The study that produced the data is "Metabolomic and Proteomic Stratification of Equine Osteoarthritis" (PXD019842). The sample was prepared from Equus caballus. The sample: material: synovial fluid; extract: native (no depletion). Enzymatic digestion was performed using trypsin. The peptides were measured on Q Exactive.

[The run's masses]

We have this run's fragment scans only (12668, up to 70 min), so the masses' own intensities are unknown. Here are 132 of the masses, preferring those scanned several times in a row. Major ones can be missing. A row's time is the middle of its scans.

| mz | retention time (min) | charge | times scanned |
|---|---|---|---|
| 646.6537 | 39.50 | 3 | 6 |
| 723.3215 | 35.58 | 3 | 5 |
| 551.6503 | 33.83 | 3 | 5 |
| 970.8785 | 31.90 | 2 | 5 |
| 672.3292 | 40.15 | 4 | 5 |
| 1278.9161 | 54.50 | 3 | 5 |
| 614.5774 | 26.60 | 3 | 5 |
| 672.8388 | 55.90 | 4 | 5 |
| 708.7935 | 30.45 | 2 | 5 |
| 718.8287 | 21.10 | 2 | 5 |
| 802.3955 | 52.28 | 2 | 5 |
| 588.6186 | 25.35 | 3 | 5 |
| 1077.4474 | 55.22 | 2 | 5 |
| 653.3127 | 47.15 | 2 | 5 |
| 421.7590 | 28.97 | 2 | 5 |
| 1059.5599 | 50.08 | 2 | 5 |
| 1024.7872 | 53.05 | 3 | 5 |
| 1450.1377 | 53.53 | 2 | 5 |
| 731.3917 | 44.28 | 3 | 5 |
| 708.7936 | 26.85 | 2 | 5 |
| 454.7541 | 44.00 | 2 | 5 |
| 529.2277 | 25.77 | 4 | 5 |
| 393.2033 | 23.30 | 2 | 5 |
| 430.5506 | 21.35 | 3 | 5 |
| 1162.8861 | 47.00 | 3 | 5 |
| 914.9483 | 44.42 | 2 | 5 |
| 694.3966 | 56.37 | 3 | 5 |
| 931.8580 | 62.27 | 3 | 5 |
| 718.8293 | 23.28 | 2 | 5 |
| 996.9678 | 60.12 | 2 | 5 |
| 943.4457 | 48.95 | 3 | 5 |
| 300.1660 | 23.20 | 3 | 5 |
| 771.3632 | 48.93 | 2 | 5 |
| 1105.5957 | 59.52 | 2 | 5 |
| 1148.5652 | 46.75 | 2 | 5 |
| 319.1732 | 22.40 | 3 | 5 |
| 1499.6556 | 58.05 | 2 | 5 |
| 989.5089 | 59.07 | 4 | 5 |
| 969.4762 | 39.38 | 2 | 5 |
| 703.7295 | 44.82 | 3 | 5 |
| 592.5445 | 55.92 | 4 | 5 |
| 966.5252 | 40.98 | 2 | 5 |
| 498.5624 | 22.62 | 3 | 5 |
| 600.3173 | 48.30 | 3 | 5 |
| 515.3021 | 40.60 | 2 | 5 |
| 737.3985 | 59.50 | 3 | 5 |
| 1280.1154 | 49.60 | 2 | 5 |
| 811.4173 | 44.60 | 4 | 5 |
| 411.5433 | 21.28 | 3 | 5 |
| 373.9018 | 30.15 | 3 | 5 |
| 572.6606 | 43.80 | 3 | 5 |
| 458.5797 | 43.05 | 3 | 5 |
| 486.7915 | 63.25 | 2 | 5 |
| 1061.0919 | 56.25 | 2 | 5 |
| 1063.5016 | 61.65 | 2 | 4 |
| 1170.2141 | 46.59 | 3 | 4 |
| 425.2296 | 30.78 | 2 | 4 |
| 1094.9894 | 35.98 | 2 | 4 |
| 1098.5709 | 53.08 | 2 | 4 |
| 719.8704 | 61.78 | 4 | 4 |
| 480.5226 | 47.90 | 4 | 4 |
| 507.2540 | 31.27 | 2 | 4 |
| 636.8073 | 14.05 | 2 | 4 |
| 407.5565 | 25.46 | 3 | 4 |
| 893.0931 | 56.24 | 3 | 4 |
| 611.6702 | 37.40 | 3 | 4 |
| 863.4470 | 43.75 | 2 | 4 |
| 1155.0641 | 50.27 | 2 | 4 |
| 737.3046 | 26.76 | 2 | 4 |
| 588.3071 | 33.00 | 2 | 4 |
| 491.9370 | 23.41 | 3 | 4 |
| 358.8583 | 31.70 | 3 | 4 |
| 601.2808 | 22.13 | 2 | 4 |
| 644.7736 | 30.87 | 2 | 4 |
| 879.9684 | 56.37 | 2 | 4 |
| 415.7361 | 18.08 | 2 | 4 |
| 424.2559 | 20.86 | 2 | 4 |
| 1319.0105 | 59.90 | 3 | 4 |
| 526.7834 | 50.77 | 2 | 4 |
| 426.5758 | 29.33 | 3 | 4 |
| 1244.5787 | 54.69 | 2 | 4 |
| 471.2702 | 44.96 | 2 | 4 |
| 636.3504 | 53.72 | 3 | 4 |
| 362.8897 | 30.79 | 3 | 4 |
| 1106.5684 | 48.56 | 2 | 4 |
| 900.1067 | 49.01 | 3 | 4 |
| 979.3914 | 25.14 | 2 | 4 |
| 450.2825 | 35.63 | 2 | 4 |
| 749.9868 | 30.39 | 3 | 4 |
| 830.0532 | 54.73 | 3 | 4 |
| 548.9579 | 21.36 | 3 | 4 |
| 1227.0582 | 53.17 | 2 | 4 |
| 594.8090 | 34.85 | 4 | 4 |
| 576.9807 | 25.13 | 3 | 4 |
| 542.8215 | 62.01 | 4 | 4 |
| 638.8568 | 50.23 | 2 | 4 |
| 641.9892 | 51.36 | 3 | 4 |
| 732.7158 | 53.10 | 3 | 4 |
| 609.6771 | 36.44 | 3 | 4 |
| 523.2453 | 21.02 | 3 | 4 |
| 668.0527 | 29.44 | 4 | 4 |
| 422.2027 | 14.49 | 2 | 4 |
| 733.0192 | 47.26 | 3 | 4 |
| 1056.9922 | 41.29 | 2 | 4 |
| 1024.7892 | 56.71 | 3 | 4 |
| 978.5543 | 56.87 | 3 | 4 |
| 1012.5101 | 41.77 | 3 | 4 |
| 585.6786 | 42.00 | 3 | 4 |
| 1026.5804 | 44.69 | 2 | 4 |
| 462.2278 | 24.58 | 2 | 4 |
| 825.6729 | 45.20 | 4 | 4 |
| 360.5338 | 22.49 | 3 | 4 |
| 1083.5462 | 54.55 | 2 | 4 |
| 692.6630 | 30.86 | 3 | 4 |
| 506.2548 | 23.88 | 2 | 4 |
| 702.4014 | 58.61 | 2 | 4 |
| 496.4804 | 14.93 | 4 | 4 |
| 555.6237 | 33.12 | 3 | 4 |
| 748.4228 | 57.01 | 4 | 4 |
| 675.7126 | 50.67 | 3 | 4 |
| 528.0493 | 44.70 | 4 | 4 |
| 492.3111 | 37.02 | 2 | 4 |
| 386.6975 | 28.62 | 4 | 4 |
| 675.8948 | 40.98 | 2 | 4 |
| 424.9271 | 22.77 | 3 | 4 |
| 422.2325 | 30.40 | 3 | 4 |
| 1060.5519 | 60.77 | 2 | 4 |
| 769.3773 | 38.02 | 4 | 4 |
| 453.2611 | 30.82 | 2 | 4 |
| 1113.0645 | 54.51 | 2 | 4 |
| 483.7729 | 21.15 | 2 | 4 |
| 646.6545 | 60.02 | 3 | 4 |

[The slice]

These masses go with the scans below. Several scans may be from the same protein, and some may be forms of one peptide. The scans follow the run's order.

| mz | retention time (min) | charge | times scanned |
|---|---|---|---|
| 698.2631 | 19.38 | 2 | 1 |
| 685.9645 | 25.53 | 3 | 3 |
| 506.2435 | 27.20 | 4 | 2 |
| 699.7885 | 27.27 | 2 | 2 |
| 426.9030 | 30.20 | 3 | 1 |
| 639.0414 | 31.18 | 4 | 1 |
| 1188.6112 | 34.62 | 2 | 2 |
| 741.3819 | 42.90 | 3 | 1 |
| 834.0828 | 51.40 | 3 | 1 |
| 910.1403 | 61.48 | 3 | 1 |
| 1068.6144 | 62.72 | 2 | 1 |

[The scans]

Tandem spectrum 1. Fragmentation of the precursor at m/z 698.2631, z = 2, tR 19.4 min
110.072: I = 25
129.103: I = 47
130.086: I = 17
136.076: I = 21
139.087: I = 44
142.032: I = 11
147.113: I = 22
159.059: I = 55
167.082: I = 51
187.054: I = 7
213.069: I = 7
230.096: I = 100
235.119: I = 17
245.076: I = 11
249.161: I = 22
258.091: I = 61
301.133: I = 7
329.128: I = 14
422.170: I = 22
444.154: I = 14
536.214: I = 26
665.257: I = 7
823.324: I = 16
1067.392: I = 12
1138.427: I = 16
Annotation: 147.113 y1, 422.170 y3, 536.214 y4, 665.257 y5, 823.324 y7, 1067.392 y9, 1138.427 y10, 187.054 b1, 258.091 b2, 329.128 b3, 444.154 b4, 129.103 y1-H2O, 130.086 y1-NH3, 159.059 a1, 230.096 a2, 301.133 a3, 245.076 int(DE)
Peptide call: [Delta:H(2)C(2)]-C[Carbamidomethyl]AADESAENC[Carbamidomethyl]DK (very likely, 90%)

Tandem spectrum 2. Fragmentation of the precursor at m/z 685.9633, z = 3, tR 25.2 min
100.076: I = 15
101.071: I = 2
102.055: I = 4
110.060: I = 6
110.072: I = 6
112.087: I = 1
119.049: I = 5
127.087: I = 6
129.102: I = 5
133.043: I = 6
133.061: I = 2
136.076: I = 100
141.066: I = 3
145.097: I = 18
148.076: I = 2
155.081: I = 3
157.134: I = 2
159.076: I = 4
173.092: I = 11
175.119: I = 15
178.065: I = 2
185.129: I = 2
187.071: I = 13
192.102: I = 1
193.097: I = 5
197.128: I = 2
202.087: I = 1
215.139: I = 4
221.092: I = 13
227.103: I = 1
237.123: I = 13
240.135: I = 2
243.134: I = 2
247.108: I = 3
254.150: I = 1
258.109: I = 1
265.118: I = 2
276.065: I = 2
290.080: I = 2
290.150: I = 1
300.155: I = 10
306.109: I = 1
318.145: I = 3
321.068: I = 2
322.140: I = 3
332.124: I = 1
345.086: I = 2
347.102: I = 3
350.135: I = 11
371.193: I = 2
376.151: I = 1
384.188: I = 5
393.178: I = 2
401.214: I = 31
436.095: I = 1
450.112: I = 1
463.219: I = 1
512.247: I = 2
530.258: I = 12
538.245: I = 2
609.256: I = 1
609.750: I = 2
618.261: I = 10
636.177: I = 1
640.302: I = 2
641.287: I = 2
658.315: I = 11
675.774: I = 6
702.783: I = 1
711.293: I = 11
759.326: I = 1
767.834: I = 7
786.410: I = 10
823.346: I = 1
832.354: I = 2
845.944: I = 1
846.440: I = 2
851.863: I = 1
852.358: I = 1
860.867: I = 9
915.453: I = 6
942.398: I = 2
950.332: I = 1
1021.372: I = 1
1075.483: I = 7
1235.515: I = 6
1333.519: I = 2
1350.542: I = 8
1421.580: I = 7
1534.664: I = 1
Annotation: 175.119 y1, 401.214 y3, 530.258 y4, 658.315 y5, 786.410 y6, 915.453 y7, 1075.483 y8, 538.245 y8++, 1235.515 y9, 618.261 y9++, 1350.542 y10, 675.774 y10++, 1421.580 y11, 711.293 y11++, 1534.664 y12, 767.834 y12++, 832.354 y13++, 860.867 y14++, 942.398 y15++, 173.092 b2, 393.178 b4, 384.188 y3-NH3, 512.247 y4-H2O, 640.302 y5-H2O, 641.287 y5-NH3, 609.256 y9-H2O++, 609.750 y9-NH3++, 1333.519 y10-NH3, 702.783 y11-NH3++, 759.326 y12-NH3++, 823.346 y13-H2O++, 851.863 y14-H2O++, 852.358 y14-NH3++, 155.081 b2-H2O, 318.145 b3-H2O, 145.097 a2, 157.134 int(LA-CO), 159.076 int(GE-CO), 185.129 int(LA), 187.071 int(GE), 193.097 int(YG-CO), 215.139 int(EL-CO), 221.092 int(YG), 227.103 int(EP), 237.123 int(TY-CO), 243.134 int(EL), 247.108 int(TY-H2O), 258.109 int(QE), 265.118 int(TY), 276.065 int(DC[Carbamidomethyl]), 290.080 int(C[Carbamidomethyl]E), 300.155 int(GEL), 321.068 int(C[Carbamidomethyl]C[Carbamidomethyl]), 322.140 int(TYG), 332.124 int(YGE-H2O), 347.102 int(ADC[Carbamidomethyl]), 350.135 int(YGE), 371.193 int(GELA), 436.095 int(DC[Carbamidomethyl]C[Carbamidomethyl]), 450.112 int(C[Carbamidomethyl]C[Carbamidomethyl]E), 463.219 int(YGEL), 101.071 immonium Q, 102.055 immonium E, 112.087 immonium R-NH3, 133.043 immonium C(cam), 136.076 immonium Y
Peptide call: ATYGELADC[Carbamidomethyl]C[Carbamidomethyl]EKQEPER (near certain, 99%)

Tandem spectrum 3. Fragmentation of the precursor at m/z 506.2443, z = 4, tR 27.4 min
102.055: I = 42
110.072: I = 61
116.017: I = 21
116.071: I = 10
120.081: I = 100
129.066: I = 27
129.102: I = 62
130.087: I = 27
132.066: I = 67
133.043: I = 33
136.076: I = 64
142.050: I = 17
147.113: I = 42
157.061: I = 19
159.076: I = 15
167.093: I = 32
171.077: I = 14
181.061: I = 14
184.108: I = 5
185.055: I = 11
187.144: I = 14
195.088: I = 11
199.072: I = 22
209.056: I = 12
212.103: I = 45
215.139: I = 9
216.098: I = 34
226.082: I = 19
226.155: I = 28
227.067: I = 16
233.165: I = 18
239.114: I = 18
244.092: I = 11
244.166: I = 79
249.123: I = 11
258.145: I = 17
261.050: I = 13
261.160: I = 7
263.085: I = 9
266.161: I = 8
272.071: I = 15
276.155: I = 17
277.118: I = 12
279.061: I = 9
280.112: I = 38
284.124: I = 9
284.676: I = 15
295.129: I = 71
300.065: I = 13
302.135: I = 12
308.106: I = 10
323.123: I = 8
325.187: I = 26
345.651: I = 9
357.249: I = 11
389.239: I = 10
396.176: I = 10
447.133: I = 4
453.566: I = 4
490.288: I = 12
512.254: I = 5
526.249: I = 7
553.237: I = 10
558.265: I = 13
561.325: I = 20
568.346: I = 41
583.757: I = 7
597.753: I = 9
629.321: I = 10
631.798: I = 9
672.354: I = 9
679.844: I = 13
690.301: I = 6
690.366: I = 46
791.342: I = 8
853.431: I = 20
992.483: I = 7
Annotation: 147.113 y1, 244.166 y2, 357.249 y3, 568.346 y5, 284.676 y5++, 992.483 y8, 629.321 y10++, 679.844 y11++, 453.566 y11+++, 244.092 b2, 129.102 y1-H2O, 130.087 y1-NH3, 226.155 y2-H2O, 226.082 b2-H2O, 227.067 b2-NH3, 216.098 a2, 325.187 int(PNL), 553.237 int(KDDH[Carbamidomethyl]), 102.055 immonium E, 110.072 immonium H, 120.081 immonium F, 133.043 immonium C(cam)
Peptide call: NEC[Carbamidomethyl]FLTHKDDH[Carbamidomethyl]PNLPK (toss-up, 50%); alternatively NEC[Carbamidomethyl]FLTHKDD[Carbamidomethyl]HPNLPK (long shot, 10%); alternatively NEC[Carbamidomethyl]FLTHKD[Carbamidomethyl]DHPNLPK (long shot, 10%)
These differ only in where the modification sits.

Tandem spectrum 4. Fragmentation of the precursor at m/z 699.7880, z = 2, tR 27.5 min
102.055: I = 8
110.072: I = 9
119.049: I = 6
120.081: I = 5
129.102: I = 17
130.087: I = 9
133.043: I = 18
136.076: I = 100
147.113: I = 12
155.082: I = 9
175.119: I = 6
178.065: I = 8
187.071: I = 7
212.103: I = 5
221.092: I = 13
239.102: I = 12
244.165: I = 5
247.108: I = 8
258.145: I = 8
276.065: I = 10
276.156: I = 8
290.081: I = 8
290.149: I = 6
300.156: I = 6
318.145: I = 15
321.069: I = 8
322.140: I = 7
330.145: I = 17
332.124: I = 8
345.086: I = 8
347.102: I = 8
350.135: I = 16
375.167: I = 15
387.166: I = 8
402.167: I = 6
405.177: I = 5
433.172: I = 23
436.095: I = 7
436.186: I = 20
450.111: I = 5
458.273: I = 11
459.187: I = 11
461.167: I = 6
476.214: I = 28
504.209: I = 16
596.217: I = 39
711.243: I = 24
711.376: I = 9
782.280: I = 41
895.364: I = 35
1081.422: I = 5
Annotation: 147.113 y1, 276.156 y2, 436.186 y3, 596.217 y4, 711.243 y5, 782.280 y6, 895.364 y7, 1081.422 y9, 155.082 b2, 318.145 b3, 375.167 b4, 504.209 b5, 129.102 y1-H2O, 130.087 y1-NH3, 258.145 y2-H2O, 290.149 a3, 476.214 a5, 187.071 int(GE), 221.092 int(YG), 247.108 int(T[Dehydrated]Y), 276.065 int(DC[Carbamidomethyl]), 290.081 int(C[Carbamidomethyl]E), 300.156 int(GEL), 321.069 int(C[Carbamidomethyl]C[Carbamidomethyl]), 332.124 int(YGE-H2O), 347.102 int(ADC[Carbamidomethyl]), 350.135 int(YGE), 433.172 int(T[Dehydrated]YGE), 436.095 int(DC[Carbamidomethyl]C[Carbamidomethyl]), 450.111 int(C[Carbamidomethyl]C[Carbamidomethyl]E), 102.055 immonium E, 133.043 immonium C(cam), 136.076 immonium Y
Peptide call: AT[Dehydrated]YGELADC[Carbamidomethyl]C[Carbamidomethyl]EK (very likely, 85%)

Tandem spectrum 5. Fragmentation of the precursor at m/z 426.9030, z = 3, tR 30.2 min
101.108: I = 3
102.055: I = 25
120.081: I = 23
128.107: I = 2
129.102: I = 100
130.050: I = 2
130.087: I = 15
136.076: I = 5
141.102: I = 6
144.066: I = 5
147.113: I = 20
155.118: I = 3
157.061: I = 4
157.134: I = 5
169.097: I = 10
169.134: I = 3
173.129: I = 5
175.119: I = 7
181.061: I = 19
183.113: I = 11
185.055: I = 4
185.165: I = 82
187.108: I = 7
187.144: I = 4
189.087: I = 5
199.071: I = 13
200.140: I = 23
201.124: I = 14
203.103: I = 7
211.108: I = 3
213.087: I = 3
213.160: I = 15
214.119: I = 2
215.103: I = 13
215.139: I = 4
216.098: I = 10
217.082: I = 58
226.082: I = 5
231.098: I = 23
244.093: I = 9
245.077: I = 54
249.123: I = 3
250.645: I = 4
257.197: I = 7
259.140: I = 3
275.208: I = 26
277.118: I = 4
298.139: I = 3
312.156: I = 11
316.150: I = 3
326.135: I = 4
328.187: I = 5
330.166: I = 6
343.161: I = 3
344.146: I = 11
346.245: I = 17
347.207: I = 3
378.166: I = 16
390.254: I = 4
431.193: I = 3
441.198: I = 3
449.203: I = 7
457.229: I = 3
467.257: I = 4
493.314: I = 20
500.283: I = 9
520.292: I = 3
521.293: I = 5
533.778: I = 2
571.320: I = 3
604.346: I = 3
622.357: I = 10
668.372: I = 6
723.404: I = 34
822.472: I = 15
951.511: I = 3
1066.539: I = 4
Annotation: 147.113 y1, 275.208 y2, 346.245 y3, 493.314 y4, 622.357 y5, 723.404 y6, 822.472 y7, 951.511 y8, 1066.539 y9, 533.778 y9++, 213.160 b2, 328.187 b3, 457.229 b4, 129.102 y1-H2O, 130.087 y1-NH3, 257.197 y2-H2O, 604.346 y5-H2O, 467.257 y8-H2O++, 185.165 a2, 312.156 int(EVT-H2O), 326.135 int(VN[Deamidated]E-H2O), 330.166 int(EVT), 344.146 int(VN[Deamidated]E), 347.207 int(FAK), 378.166 int(TEF), 449.203 int(TEFA), 101.108 immonium K, 102.055 immonium E, 120.081 immonium F
Peptide call: LVN[Deamidated]EVTEFAKK (near certain, 99%)

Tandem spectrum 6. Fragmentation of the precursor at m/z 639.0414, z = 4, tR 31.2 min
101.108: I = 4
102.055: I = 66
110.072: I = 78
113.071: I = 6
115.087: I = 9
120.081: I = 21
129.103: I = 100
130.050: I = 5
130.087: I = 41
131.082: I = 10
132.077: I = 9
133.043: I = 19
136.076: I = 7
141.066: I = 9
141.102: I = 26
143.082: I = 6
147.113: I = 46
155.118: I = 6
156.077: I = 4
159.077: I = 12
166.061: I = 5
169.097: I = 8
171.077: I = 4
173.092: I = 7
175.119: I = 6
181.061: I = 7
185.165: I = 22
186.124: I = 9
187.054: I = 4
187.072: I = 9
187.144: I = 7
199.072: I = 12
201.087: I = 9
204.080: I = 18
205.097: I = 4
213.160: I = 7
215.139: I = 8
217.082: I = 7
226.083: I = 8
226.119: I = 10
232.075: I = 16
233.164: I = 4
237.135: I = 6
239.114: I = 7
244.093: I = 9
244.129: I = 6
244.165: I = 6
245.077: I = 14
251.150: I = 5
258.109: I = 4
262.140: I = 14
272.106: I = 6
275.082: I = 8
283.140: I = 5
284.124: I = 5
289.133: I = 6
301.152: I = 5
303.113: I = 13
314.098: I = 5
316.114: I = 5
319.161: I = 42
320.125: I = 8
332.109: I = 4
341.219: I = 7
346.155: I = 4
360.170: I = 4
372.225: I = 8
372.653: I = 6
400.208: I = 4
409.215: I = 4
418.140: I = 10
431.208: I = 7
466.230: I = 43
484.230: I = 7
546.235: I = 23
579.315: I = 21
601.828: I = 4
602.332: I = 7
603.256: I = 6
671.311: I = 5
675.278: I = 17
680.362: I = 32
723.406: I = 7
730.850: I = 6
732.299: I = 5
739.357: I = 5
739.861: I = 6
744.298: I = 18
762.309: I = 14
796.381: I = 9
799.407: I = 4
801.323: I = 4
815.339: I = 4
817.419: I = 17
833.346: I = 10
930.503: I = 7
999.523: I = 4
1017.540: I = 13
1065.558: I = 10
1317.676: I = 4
Annotation: 147.113 y1, 262.140 y2, 319.161 y3, 466.230 y4, 579.315 y5, 680.362 y6, 817.419 y7, 409.215 y7++, 930.503 y8, 1017.540 y9, 601.828 y10++, 1317.676 y11, 739.357 y12++, 796.381 y13++, 289.133 b2, 360.170 b3, 431.208 b4, 546.235 b5, 675.278 b6, 762.309 b7, 833.346 b8, 129.103 y1-H2O, 130.087 y1-NH3, 244.129 y2-H2O, 301.152 y3-H2O, 799.407 y7-H2O, 400.208 y7-H2O++, 999.523 y9-H2O, 730.850 y12-NH3++, 272.106 b2-NH3, 744.298 b7-H2O, 372.653 b7-H2O++, 815.339 b8-H2O, 101.108 a1, 115.087 int(AA-CO), 131.082 int(SA-CO), 141.066 int(SA-H2O), 143.082 int(AA), 159.077 int(SA), 173.092 int(AE-CO), 187.072 int(AD), 187.144 int(TL-CO), 199.072 int(ES-H2O), 201.087 int(AE), 204.080 int(C[Carbamidomethyl]A-CO), 205.097 int(FG), 215.139 int(TL), 217.082 int(ES), 226.083 int(EN-H2O), 232.075 int(C[Carbamidomethyl]A), 239.114 int(HT), 244.093 int(EN), 245.077 int(DE), 251.150 int(LH), 258.109 int(AAD), 275.082 int(NC[Carbamidomethyl]), 303.113 int(C[Carbamidomethyl]AA), 314.098 int(DES-H2O), 316.114 int(ADE), 320.125 int(FGD), 332.109 int(DES), 418.140 int(C[Carbamidomethyl]AAD), 102.055 immonium E, 110.072 immonium H, 120.081 immonium F, 133.043 immonium C(cam), 739.861 y12++ 13C
Peptide call: KC[Carbamidomethyl]AADESAENC[Carbamidomethyl]DK[Carbamidomethyl]SLHTLFGDK (likely, 80%); alternatively KC[Carbamidomethyl]AADESAENC[Carbamidomethyl]D[Carbamidomethyl]KSLHTLFGDK (long shot, 5%)
These differ only in where the modification sits.

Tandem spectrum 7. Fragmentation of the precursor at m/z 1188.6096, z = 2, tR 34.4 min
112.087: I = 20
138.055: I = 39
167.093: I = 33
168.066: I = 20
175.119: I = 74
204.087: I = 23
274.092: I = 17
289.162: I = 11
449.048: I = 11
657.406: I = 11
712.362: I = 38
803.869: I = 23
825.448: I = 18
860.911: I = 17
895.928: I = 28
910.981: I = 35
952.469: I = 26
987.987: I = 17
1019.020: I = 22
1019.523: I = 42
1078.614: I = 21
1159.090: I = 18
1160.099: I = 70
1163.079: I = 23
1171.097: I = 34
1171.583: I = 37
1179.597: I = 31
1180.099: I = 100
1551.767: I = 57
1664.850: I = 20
Annotation: 175.119 y1, 289.162 y2, 657.406 y6, 1078.614 y9, 1551.767 y13, 1664.850 y14, 910.981 y15++, 1019.020 y17++, 712.362 b6, 825.448 b7, 803.869 b13++, 895.928 b15++, 952.469 b16++, 987.987 b17++, 1179.597 prec-H2O++, 1180.099 prec-NH3++, 112.087 immonium R-NH3, 1019.523 y17++ 13C
Peptide call: LPESERLPC[Carbamidomethyl]SENH[Carbamidomethyl]LALALNR (likely, 70%)

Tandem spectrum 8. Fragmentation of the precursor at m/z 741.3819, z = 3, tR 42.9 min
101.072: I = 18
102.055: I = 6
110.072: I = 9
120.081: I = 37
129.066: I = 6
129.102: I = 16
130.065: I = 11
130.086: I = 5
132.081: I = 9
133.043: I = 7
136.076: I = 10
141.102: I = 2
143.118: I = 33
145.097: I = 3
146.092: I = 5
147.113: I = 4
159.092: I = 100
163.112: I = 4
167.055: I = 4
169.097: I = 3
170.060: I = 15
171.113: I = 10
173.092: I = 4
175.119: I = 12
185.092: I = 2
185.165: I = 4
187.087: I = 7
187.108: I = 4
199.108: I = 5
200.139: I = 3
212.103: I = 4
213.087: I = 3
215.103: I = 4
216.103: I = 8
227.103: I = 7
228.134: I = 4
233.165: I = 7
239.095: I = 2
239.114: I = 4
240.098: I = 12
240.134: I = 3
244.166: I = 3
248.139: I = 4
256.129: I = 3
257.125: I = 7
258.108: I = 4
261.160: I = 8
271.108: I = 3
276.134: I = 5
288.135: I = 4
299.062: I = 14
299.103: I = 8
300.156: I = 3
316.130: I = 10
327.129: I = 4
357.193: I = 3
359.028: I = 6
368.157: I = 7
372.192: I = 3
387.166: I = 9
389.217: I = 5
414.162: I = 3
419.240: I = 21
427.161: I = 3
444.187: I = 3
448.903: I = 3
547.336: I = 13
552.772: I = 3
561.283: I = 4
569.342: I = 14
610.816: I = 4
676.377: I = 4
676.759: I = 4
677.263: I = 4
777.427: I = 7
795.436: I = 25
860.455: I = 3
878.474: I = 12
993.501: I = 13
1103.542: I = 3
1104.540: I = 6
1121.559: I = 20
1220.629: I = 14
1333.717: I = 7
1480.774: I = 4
Annotation: 175.119 y1, 419.240 y3, 547.336 y4, 676.377 y5, 777.427 y6, 389.217 y6++, 878.474 y7, 993.501 y8, 1121.559 y9, 561.283 y9++, 1220.629 y10, 610.816 y10++, 1333.717 y11, 1480.774 y12, 171.113 b2, 357.193 b3, 860.455 y7-H2O, 1103.542 y9-H2O, 1104.540 y9-NH3, 552.772 y9-NH3++, 143.118 a2, 200.139 int(VQ-CO), 228.134 int(VQ), 233.165 int(FL-CO), 240.098 int(EQ-H2O), 248.139 int(QF-CO), 257.125 int(QQ), 258.108 int(EQ), 261.160 int(FL), 276.134 int(QF), 288.135 int(WE-CO), 316.130 int(WE), 444.187 int(WEQ), 101.072 immonium Q, 102.055 immonium E, 120.081 immonium F, 159.092 immonium W
Peptide call: GIWEQQFLVQDTTEKPFR (near certain, 99%)

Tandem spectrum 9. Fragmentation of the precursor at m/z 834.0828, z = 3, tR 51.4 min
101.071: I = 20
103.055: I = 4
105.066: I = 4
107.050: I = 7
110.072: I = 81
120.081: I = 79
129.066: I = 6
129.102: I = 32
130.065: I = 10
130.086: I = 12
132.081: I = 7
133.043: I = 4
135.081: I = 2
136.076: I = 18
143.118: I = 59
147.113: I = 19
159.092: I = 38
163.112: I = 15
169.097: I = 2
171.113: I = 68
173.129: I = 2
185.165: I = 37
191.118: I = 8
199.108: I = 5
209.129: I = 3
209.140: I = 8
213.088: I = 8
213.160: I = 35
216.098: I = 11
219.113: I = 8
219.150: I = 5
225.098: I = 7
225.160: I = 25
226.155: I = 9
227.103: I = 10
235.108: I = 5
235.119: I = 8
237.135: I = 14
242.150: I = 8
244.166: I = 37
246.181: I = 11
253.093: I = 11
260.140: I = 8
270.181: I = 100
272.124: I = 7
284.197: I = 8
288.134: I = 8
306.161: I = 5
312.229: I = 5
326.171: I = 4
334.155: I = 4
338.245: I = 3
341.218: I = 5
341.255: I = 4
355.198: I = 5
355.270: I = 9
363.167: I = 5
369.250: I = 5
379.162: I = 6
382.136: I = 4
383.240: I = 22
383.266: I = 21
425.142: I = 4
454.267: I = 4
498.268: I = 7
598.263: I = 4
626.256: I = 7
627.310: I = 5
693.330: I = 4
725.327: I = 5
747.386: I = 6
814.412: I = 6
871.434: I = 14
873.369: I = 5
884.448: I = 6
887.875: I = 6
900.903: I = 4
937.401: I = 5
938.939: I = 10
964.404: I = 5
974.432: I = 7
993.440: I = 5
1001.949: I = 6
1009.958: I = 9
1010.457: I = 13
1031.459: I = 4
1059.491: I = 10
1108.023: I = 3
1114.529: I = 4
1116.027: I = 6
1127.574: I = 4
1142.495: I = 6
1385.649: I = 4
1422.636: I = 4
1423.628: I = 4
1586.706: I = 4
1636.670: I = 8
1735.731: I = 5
Annotation: none made
Peptide call: none found

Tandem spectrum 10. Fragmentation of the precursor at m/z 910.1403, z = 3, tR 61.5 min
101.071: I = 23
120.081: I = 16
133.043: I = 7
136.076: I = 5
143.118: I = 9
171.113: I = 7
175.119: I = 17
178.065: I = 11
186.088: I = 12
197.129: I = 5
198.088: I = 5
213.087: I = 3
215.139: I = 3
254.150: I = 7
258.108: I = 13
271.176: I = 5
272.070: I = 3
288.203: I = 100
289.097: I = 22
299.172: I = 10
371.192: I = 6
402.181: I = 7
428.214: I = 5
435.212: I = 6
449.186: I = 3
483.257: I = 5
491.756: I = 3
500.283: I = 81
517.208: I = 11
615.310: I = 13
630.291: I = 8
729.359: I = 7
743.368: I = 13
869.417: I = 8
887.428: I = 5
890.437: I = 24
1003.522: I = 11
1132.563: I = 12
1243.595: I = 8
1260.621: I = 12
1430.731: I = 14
Annotation: 175.119 y1, 288.203 y2, 500.283 y4, 615.310 y5, 743.368 y6, 890.437 y7, 1003.522 y8, 1132.563 y9, 1260.621 y10, 1430.731 y12, 289.097 b2, 402.181 b3, 517.208 b4, 630.291 b5, 729.359 b6, 887.428 b8, 271.176 y2-NH3, 483.257 y4-NH3, 1243.595 y10-NH3, 272.070 b2-NH3, 869.417 b8-H2O, 133.043 a1, 143.118 int(LG-CO), 171.113 int(LG), 186.088 int(GQ), 197.129 int(TL-H2O), 213.087 int(DP), 215.139 int(TL), 258.108 int(QE), 299.172 int(LGQ), 371.192 int(LQE), 428.214 int(GLQE), 101.071 immonium Q, 120.081 immonium F
Peptide call: C[Carbamidomethyl]QLDLVGTLGQLGLQELFQDPDLR (near certain, 99%)

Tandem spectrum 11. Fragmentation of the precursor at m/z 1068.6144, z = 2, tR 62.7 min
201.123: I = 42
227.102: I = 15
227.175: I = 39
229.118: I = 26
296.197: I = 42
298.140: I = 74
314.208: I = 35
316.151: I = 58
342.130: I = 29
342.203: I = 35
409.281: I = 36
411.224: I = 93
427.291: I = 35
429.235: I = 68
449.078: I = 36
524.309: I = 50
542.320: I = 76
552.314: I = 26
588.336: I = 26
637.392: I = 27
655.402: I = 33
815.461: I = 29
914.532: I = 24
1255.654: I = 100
Annotation: 588.336 y5, 815.461 y8, 914.532 y9, 1255.654 y12, 229.118 b2, 316.151 b3, 429.235 b4, 542.320 b5, 655.402 b6, 298.140 b3-H2O, 411.224 b4-H2O, 524.309 b5-H2O, 637.392 b6-H2O, 201.123 a2, 227.102 int(PE), 227.175 int(LL), 296.197 int(LSL-H2O), 314.208 int(LSL), 342.130 int(PED), 427.291 int(LSLL)
Peptide call: DLSLLILLPEDVGGLAQLEK (very likely, 90%)

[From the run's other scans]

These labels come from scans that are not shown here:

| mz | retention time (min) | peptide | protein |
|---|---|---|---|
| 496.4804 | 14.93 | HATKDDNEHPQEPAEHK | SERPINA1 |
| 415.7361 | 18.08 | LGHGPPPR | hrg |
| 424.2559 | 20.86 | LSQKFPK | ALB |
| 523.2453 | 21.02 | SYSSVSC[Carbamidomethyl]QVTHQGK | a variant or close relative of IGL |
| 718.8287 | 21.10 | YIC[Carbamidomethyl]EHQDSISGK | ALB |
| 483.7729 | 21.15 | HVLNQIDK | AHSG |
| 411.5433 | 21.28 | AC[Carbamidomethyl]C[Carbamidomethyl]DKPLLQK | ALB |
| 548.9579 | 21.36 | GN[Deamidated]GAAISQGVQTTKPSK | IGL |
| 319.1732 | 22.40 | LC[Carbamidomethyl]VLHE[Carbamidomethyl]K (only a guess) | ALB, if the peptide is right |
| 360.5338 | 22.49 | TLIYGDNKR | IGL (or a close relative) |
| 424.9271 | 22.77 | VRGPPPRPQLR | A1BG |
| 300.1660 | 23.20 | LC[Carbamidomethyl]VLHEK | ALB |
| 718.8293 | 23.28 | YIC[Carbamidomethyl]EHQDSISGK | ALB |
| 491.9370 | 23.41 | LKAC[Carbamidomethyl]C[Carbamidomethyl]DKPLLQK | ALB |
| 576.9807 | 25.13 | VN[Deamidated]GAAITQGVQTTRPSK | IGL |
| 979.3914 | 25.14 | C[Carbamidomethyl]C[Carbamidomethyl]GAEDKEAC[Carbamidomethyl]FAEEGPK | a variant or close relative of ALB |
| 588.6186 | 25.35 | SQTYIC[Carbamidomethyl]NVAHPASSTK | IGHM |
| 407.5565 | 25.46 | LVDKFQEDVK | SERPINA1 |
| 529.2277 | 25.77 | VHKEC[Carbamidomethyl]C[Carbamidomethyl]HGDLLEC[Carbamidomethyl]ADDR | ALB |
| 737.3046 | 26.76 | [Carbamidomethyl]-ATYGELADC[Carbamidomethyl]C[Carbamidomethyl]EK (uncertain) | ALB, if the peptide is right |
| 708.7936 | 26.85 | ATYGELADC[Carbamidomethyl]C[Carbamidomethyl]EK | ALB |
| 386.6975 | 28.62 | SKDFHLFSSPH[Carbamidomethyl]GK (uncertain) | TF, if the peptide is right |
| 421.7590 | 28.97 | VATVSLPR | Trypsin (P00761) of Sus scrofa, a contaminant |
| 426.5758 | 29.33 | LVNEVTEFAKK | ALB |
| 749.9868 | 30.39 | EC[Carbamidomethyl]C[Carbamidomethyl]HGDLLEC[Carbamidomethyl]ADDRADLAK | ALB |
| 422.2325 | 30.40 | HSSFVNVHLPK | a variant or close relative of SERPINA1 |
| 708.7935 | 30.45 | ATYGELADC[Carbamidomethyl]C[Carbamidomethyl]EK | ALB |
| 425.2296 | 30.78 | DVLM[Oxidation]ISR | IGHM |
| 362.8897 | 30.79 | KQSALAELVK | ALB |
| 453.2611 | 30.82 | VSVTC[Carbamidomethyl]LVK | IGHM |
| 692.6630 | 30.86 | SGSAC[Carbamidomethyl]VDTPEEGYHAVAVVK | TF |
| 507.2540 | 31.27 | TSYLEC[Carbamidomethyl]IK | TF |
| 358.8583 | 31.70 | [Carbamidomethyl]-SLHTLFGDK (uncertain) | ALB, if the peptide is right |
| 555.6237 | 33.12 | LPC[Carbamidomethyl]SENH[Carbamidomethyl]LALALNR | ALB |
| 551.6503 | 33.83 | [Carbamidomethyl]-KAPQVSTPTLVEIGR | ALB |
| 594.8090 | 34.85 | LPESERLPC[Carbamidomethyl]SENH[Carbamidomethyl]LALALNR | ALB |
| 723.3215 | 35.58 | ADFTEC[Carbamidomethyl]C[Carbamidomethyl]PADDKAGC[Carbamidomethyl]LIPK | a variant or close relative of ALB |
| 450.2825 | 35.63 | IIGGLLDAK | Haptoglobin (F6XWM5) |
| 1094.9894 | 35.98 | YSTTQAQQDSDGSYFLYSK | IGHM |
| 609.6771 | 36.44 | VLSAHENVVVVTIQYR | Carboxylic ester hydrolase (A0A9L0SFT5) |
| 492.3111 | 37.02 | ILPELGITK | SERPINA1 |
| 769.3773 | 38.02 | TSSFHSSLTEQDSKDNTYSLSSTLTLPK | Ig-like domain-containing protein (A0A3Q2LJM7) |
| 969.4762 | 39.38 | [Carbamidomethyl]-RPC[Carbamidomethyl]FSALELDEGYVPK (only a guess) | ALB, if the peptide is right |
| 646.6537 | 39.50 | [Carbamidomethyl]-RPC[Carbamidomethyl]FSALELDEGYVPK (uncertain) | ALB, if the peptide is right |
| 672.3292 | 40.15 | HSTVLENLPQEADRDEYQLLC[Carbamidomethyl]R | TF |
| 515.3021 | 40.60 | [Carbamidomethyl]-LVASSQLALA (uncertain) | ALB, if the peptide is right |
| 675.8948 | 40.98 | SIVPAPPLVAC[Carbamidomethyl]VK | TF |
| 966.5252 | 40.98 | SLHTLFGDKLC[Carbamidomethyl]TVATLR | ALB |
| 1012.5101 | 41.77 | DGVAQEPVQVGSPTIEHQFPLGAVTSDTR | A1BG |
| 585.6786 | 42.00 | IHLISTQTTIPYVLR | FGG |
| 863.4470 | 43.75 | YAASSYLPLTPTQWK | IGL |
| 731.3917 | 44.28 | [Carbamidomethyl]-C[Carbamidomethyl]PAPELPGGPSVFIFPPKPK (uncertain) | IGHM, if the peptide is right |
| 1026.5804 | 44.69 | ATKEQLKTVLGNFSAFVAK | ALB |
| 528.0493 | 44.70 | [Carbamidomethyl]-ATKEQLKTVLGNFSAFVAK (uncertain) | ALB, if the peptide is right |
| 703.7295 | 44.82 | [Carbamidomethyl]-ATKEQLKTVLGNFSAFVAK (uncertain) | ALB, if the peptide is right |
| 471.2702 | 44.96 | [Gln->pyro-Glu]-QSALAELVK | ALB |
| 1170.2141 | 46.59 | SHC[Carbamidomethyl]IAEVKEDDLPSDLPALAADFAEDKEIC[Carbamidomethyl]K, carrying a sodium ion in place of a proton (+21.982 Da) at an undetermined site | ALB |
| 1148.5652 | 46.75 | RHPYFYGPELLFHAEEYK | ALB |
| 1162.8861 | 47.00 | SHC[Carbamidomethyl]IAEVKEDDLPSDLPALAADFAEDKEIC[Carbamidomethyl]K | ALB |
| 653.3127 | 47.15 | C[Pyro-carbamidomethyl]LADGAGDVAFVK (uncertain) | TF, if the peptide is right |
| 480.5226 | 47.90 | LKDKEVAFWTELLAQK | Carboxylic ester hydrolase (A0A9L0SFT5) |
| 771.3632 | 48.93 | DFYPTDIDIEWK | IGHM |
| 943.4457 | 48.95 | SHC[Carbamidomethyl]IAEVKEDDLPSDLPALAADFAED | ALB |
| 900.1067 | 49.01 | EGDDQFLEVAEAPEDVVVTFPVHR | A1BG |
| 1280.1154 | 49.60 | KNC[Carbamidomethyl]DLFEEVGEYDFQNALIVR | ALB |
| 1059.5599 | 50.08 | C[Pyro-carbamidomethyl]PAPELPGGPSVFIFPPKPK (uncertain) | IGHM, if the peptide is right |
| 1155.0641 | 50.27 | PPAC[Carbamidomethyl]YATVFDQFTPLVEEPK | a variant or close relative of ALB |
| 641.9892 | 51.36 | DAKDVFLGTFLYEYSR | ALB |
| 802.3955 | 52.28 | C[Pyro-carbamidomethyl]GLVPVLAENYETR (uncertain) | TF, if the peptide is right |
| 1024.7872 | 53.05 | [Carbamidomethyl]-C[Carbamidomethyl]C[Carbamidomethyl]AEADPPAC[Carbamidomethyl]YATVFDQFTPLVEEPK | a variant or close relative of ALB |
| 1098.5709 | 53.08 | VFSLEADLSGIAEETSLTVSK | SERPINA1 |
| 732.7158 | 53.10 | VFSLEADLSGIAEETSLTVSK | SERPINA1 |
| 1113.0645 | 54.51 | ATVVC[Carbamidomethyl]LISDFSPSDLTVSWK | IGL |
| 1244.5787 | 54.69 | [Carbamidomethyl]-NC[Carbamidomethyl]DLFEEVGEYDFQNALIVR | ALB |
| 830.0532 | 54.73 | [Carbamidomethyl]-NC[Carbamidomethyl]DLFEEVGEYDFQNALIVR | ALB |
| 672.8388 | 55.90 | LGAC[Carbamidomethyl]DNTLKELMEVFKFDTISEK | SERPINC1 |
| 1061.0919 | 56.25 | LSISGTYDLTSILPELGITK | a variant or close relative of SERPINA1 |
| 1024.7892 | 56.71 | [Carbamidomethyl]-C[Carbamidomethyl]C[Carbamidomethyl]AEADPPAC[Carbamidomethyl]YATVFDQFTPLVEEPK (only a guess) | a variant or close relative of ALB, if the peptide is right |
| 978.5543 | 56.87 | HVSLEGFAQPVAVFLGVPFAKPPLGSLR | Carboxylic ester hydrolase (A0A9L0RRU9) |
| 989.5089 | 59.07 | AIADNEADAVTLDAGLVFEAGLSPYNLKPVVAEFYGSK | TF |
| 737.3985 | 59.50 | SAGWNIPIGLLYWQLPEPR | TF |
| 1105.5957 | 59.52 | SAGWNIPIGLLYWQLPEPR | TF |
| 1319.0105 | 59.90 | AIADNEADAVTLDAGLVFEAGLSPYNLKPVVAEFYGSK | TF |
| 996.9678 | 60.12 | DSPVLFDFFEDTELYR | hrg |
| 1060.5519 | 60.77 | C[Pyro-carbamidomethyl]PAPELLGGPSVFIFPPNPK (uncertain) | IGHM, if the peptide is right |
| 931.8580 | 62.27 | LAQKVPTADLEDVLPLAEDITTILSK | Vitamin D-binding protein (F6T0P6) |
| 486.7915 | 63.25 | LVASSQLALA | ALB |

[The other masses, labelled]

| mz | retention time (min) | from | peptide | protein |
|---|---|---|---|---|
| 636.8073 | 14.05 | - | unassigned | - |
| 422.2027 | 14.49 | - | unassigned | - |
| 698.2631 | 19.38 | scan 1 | [Delta:H(2)C(2)]-C[Carbamidomethyl]AADESAENC[Carbamidomethyl]DK | ALB |
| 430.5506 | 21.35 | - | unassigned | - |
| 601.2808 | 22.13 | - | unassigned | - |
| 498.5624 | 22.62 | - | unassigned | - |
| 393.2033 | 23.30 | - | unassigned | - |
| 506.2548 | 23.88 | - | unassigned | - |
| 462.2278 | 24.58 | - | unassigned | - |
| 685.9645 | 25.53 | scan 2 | ATYGELADC[Carbamidomethyl]C[Carbamidomethyl]EKQEPER | ALB |
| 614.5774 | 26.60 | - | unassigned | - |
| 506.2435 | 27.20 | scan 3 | NEC[Carbamidomethyl]FLTHKDDH[Carbamidomethyl]PNLPK (only a guess) | ALB, if the peptide is right |
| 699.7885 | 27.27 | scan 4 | AT[Dehydrated]YGELADC[Carbamidomethyl]C[Carbamidomethyl]EK | ALB |
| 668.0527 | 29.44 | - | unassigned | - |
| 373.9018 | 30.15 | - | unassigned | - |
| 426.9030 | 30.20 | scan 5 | LVN[Deamidated]EVTEFAKK | ALB |
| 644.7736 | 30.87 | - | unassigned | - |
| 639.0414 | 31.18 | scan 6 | KC[Carbamidomethyl]AADESAENC[Carbamidomethyl]DK[Carbamidomethyl]SLHTLFGDK (site uncertain) | ALB |
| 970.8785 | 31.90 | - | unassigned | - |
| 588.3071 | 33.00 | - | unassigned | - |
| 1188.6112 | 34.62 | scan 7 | LPESERLPC[Carbamidomethyl]SENH[Carbamidomethyl]LALALNR (uncertain) | ALB, if the peptide is right |
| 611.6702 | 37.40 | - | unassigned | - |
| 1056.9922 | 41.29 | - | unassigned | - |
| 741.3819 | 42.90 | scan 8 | GIWEQQFLVQDTTEKPFR | SERPINB10 |
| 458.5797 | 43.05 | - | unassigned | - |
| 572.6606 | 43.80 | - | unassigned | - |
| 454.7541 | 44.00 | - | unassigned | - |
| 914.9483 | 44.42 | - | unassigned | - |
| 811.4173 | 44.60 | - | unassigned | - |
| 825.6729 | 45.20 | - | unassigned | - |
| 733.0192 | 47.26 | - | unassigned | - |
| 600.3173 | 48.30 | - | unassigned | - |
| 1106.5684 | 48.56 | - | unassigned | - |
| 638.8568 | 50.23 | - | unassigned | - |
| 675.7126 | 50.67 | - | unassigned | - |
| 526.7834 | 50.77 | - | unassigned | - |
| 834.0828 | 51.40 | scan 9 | unassigned | - |
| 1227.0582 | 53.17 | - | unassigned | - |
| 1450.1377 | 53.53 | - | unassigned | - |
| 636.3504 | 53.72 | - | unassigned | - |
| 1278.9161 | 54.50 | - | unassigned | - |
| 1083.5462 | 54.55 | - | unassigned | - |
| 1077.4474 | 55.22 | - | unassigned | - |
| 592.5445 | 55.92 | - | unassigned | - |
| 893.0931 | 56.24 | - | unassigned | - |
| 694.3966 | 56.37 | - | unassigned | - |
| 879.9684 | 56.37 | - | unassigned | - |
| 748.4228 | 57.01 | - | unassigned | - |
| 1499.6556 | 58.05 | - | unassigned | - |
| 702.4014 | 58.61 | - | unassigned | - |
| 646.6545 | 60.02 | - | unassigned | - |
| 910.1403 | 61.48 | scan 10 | C[Carbamidomethyl]QLDLVGTLGQLGLQELFQDPDLR | SERPINF2 |
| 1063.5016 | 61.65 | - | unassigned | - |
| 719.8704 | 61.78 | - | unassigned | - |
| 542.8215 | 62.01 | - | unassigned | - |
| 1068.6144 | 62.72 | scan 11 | DLSLLILLPEDVGGLAQLEK | SERPINB10 |

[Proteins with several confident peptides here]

- Scans 1, 2, 4, 5 and 6: 5 peptides of Albumin (ALB, P35747). These scans cover residues 66-97 and 106-122 of its 607 residues. Scans 3 and 7 may belong here too.
- Scans 8 and 11: 2 peptides of Serpin B10 (SERPINB10, A0A5F5PNC6). These scans cover residues 197-214 and 253-272 of its 403 residues.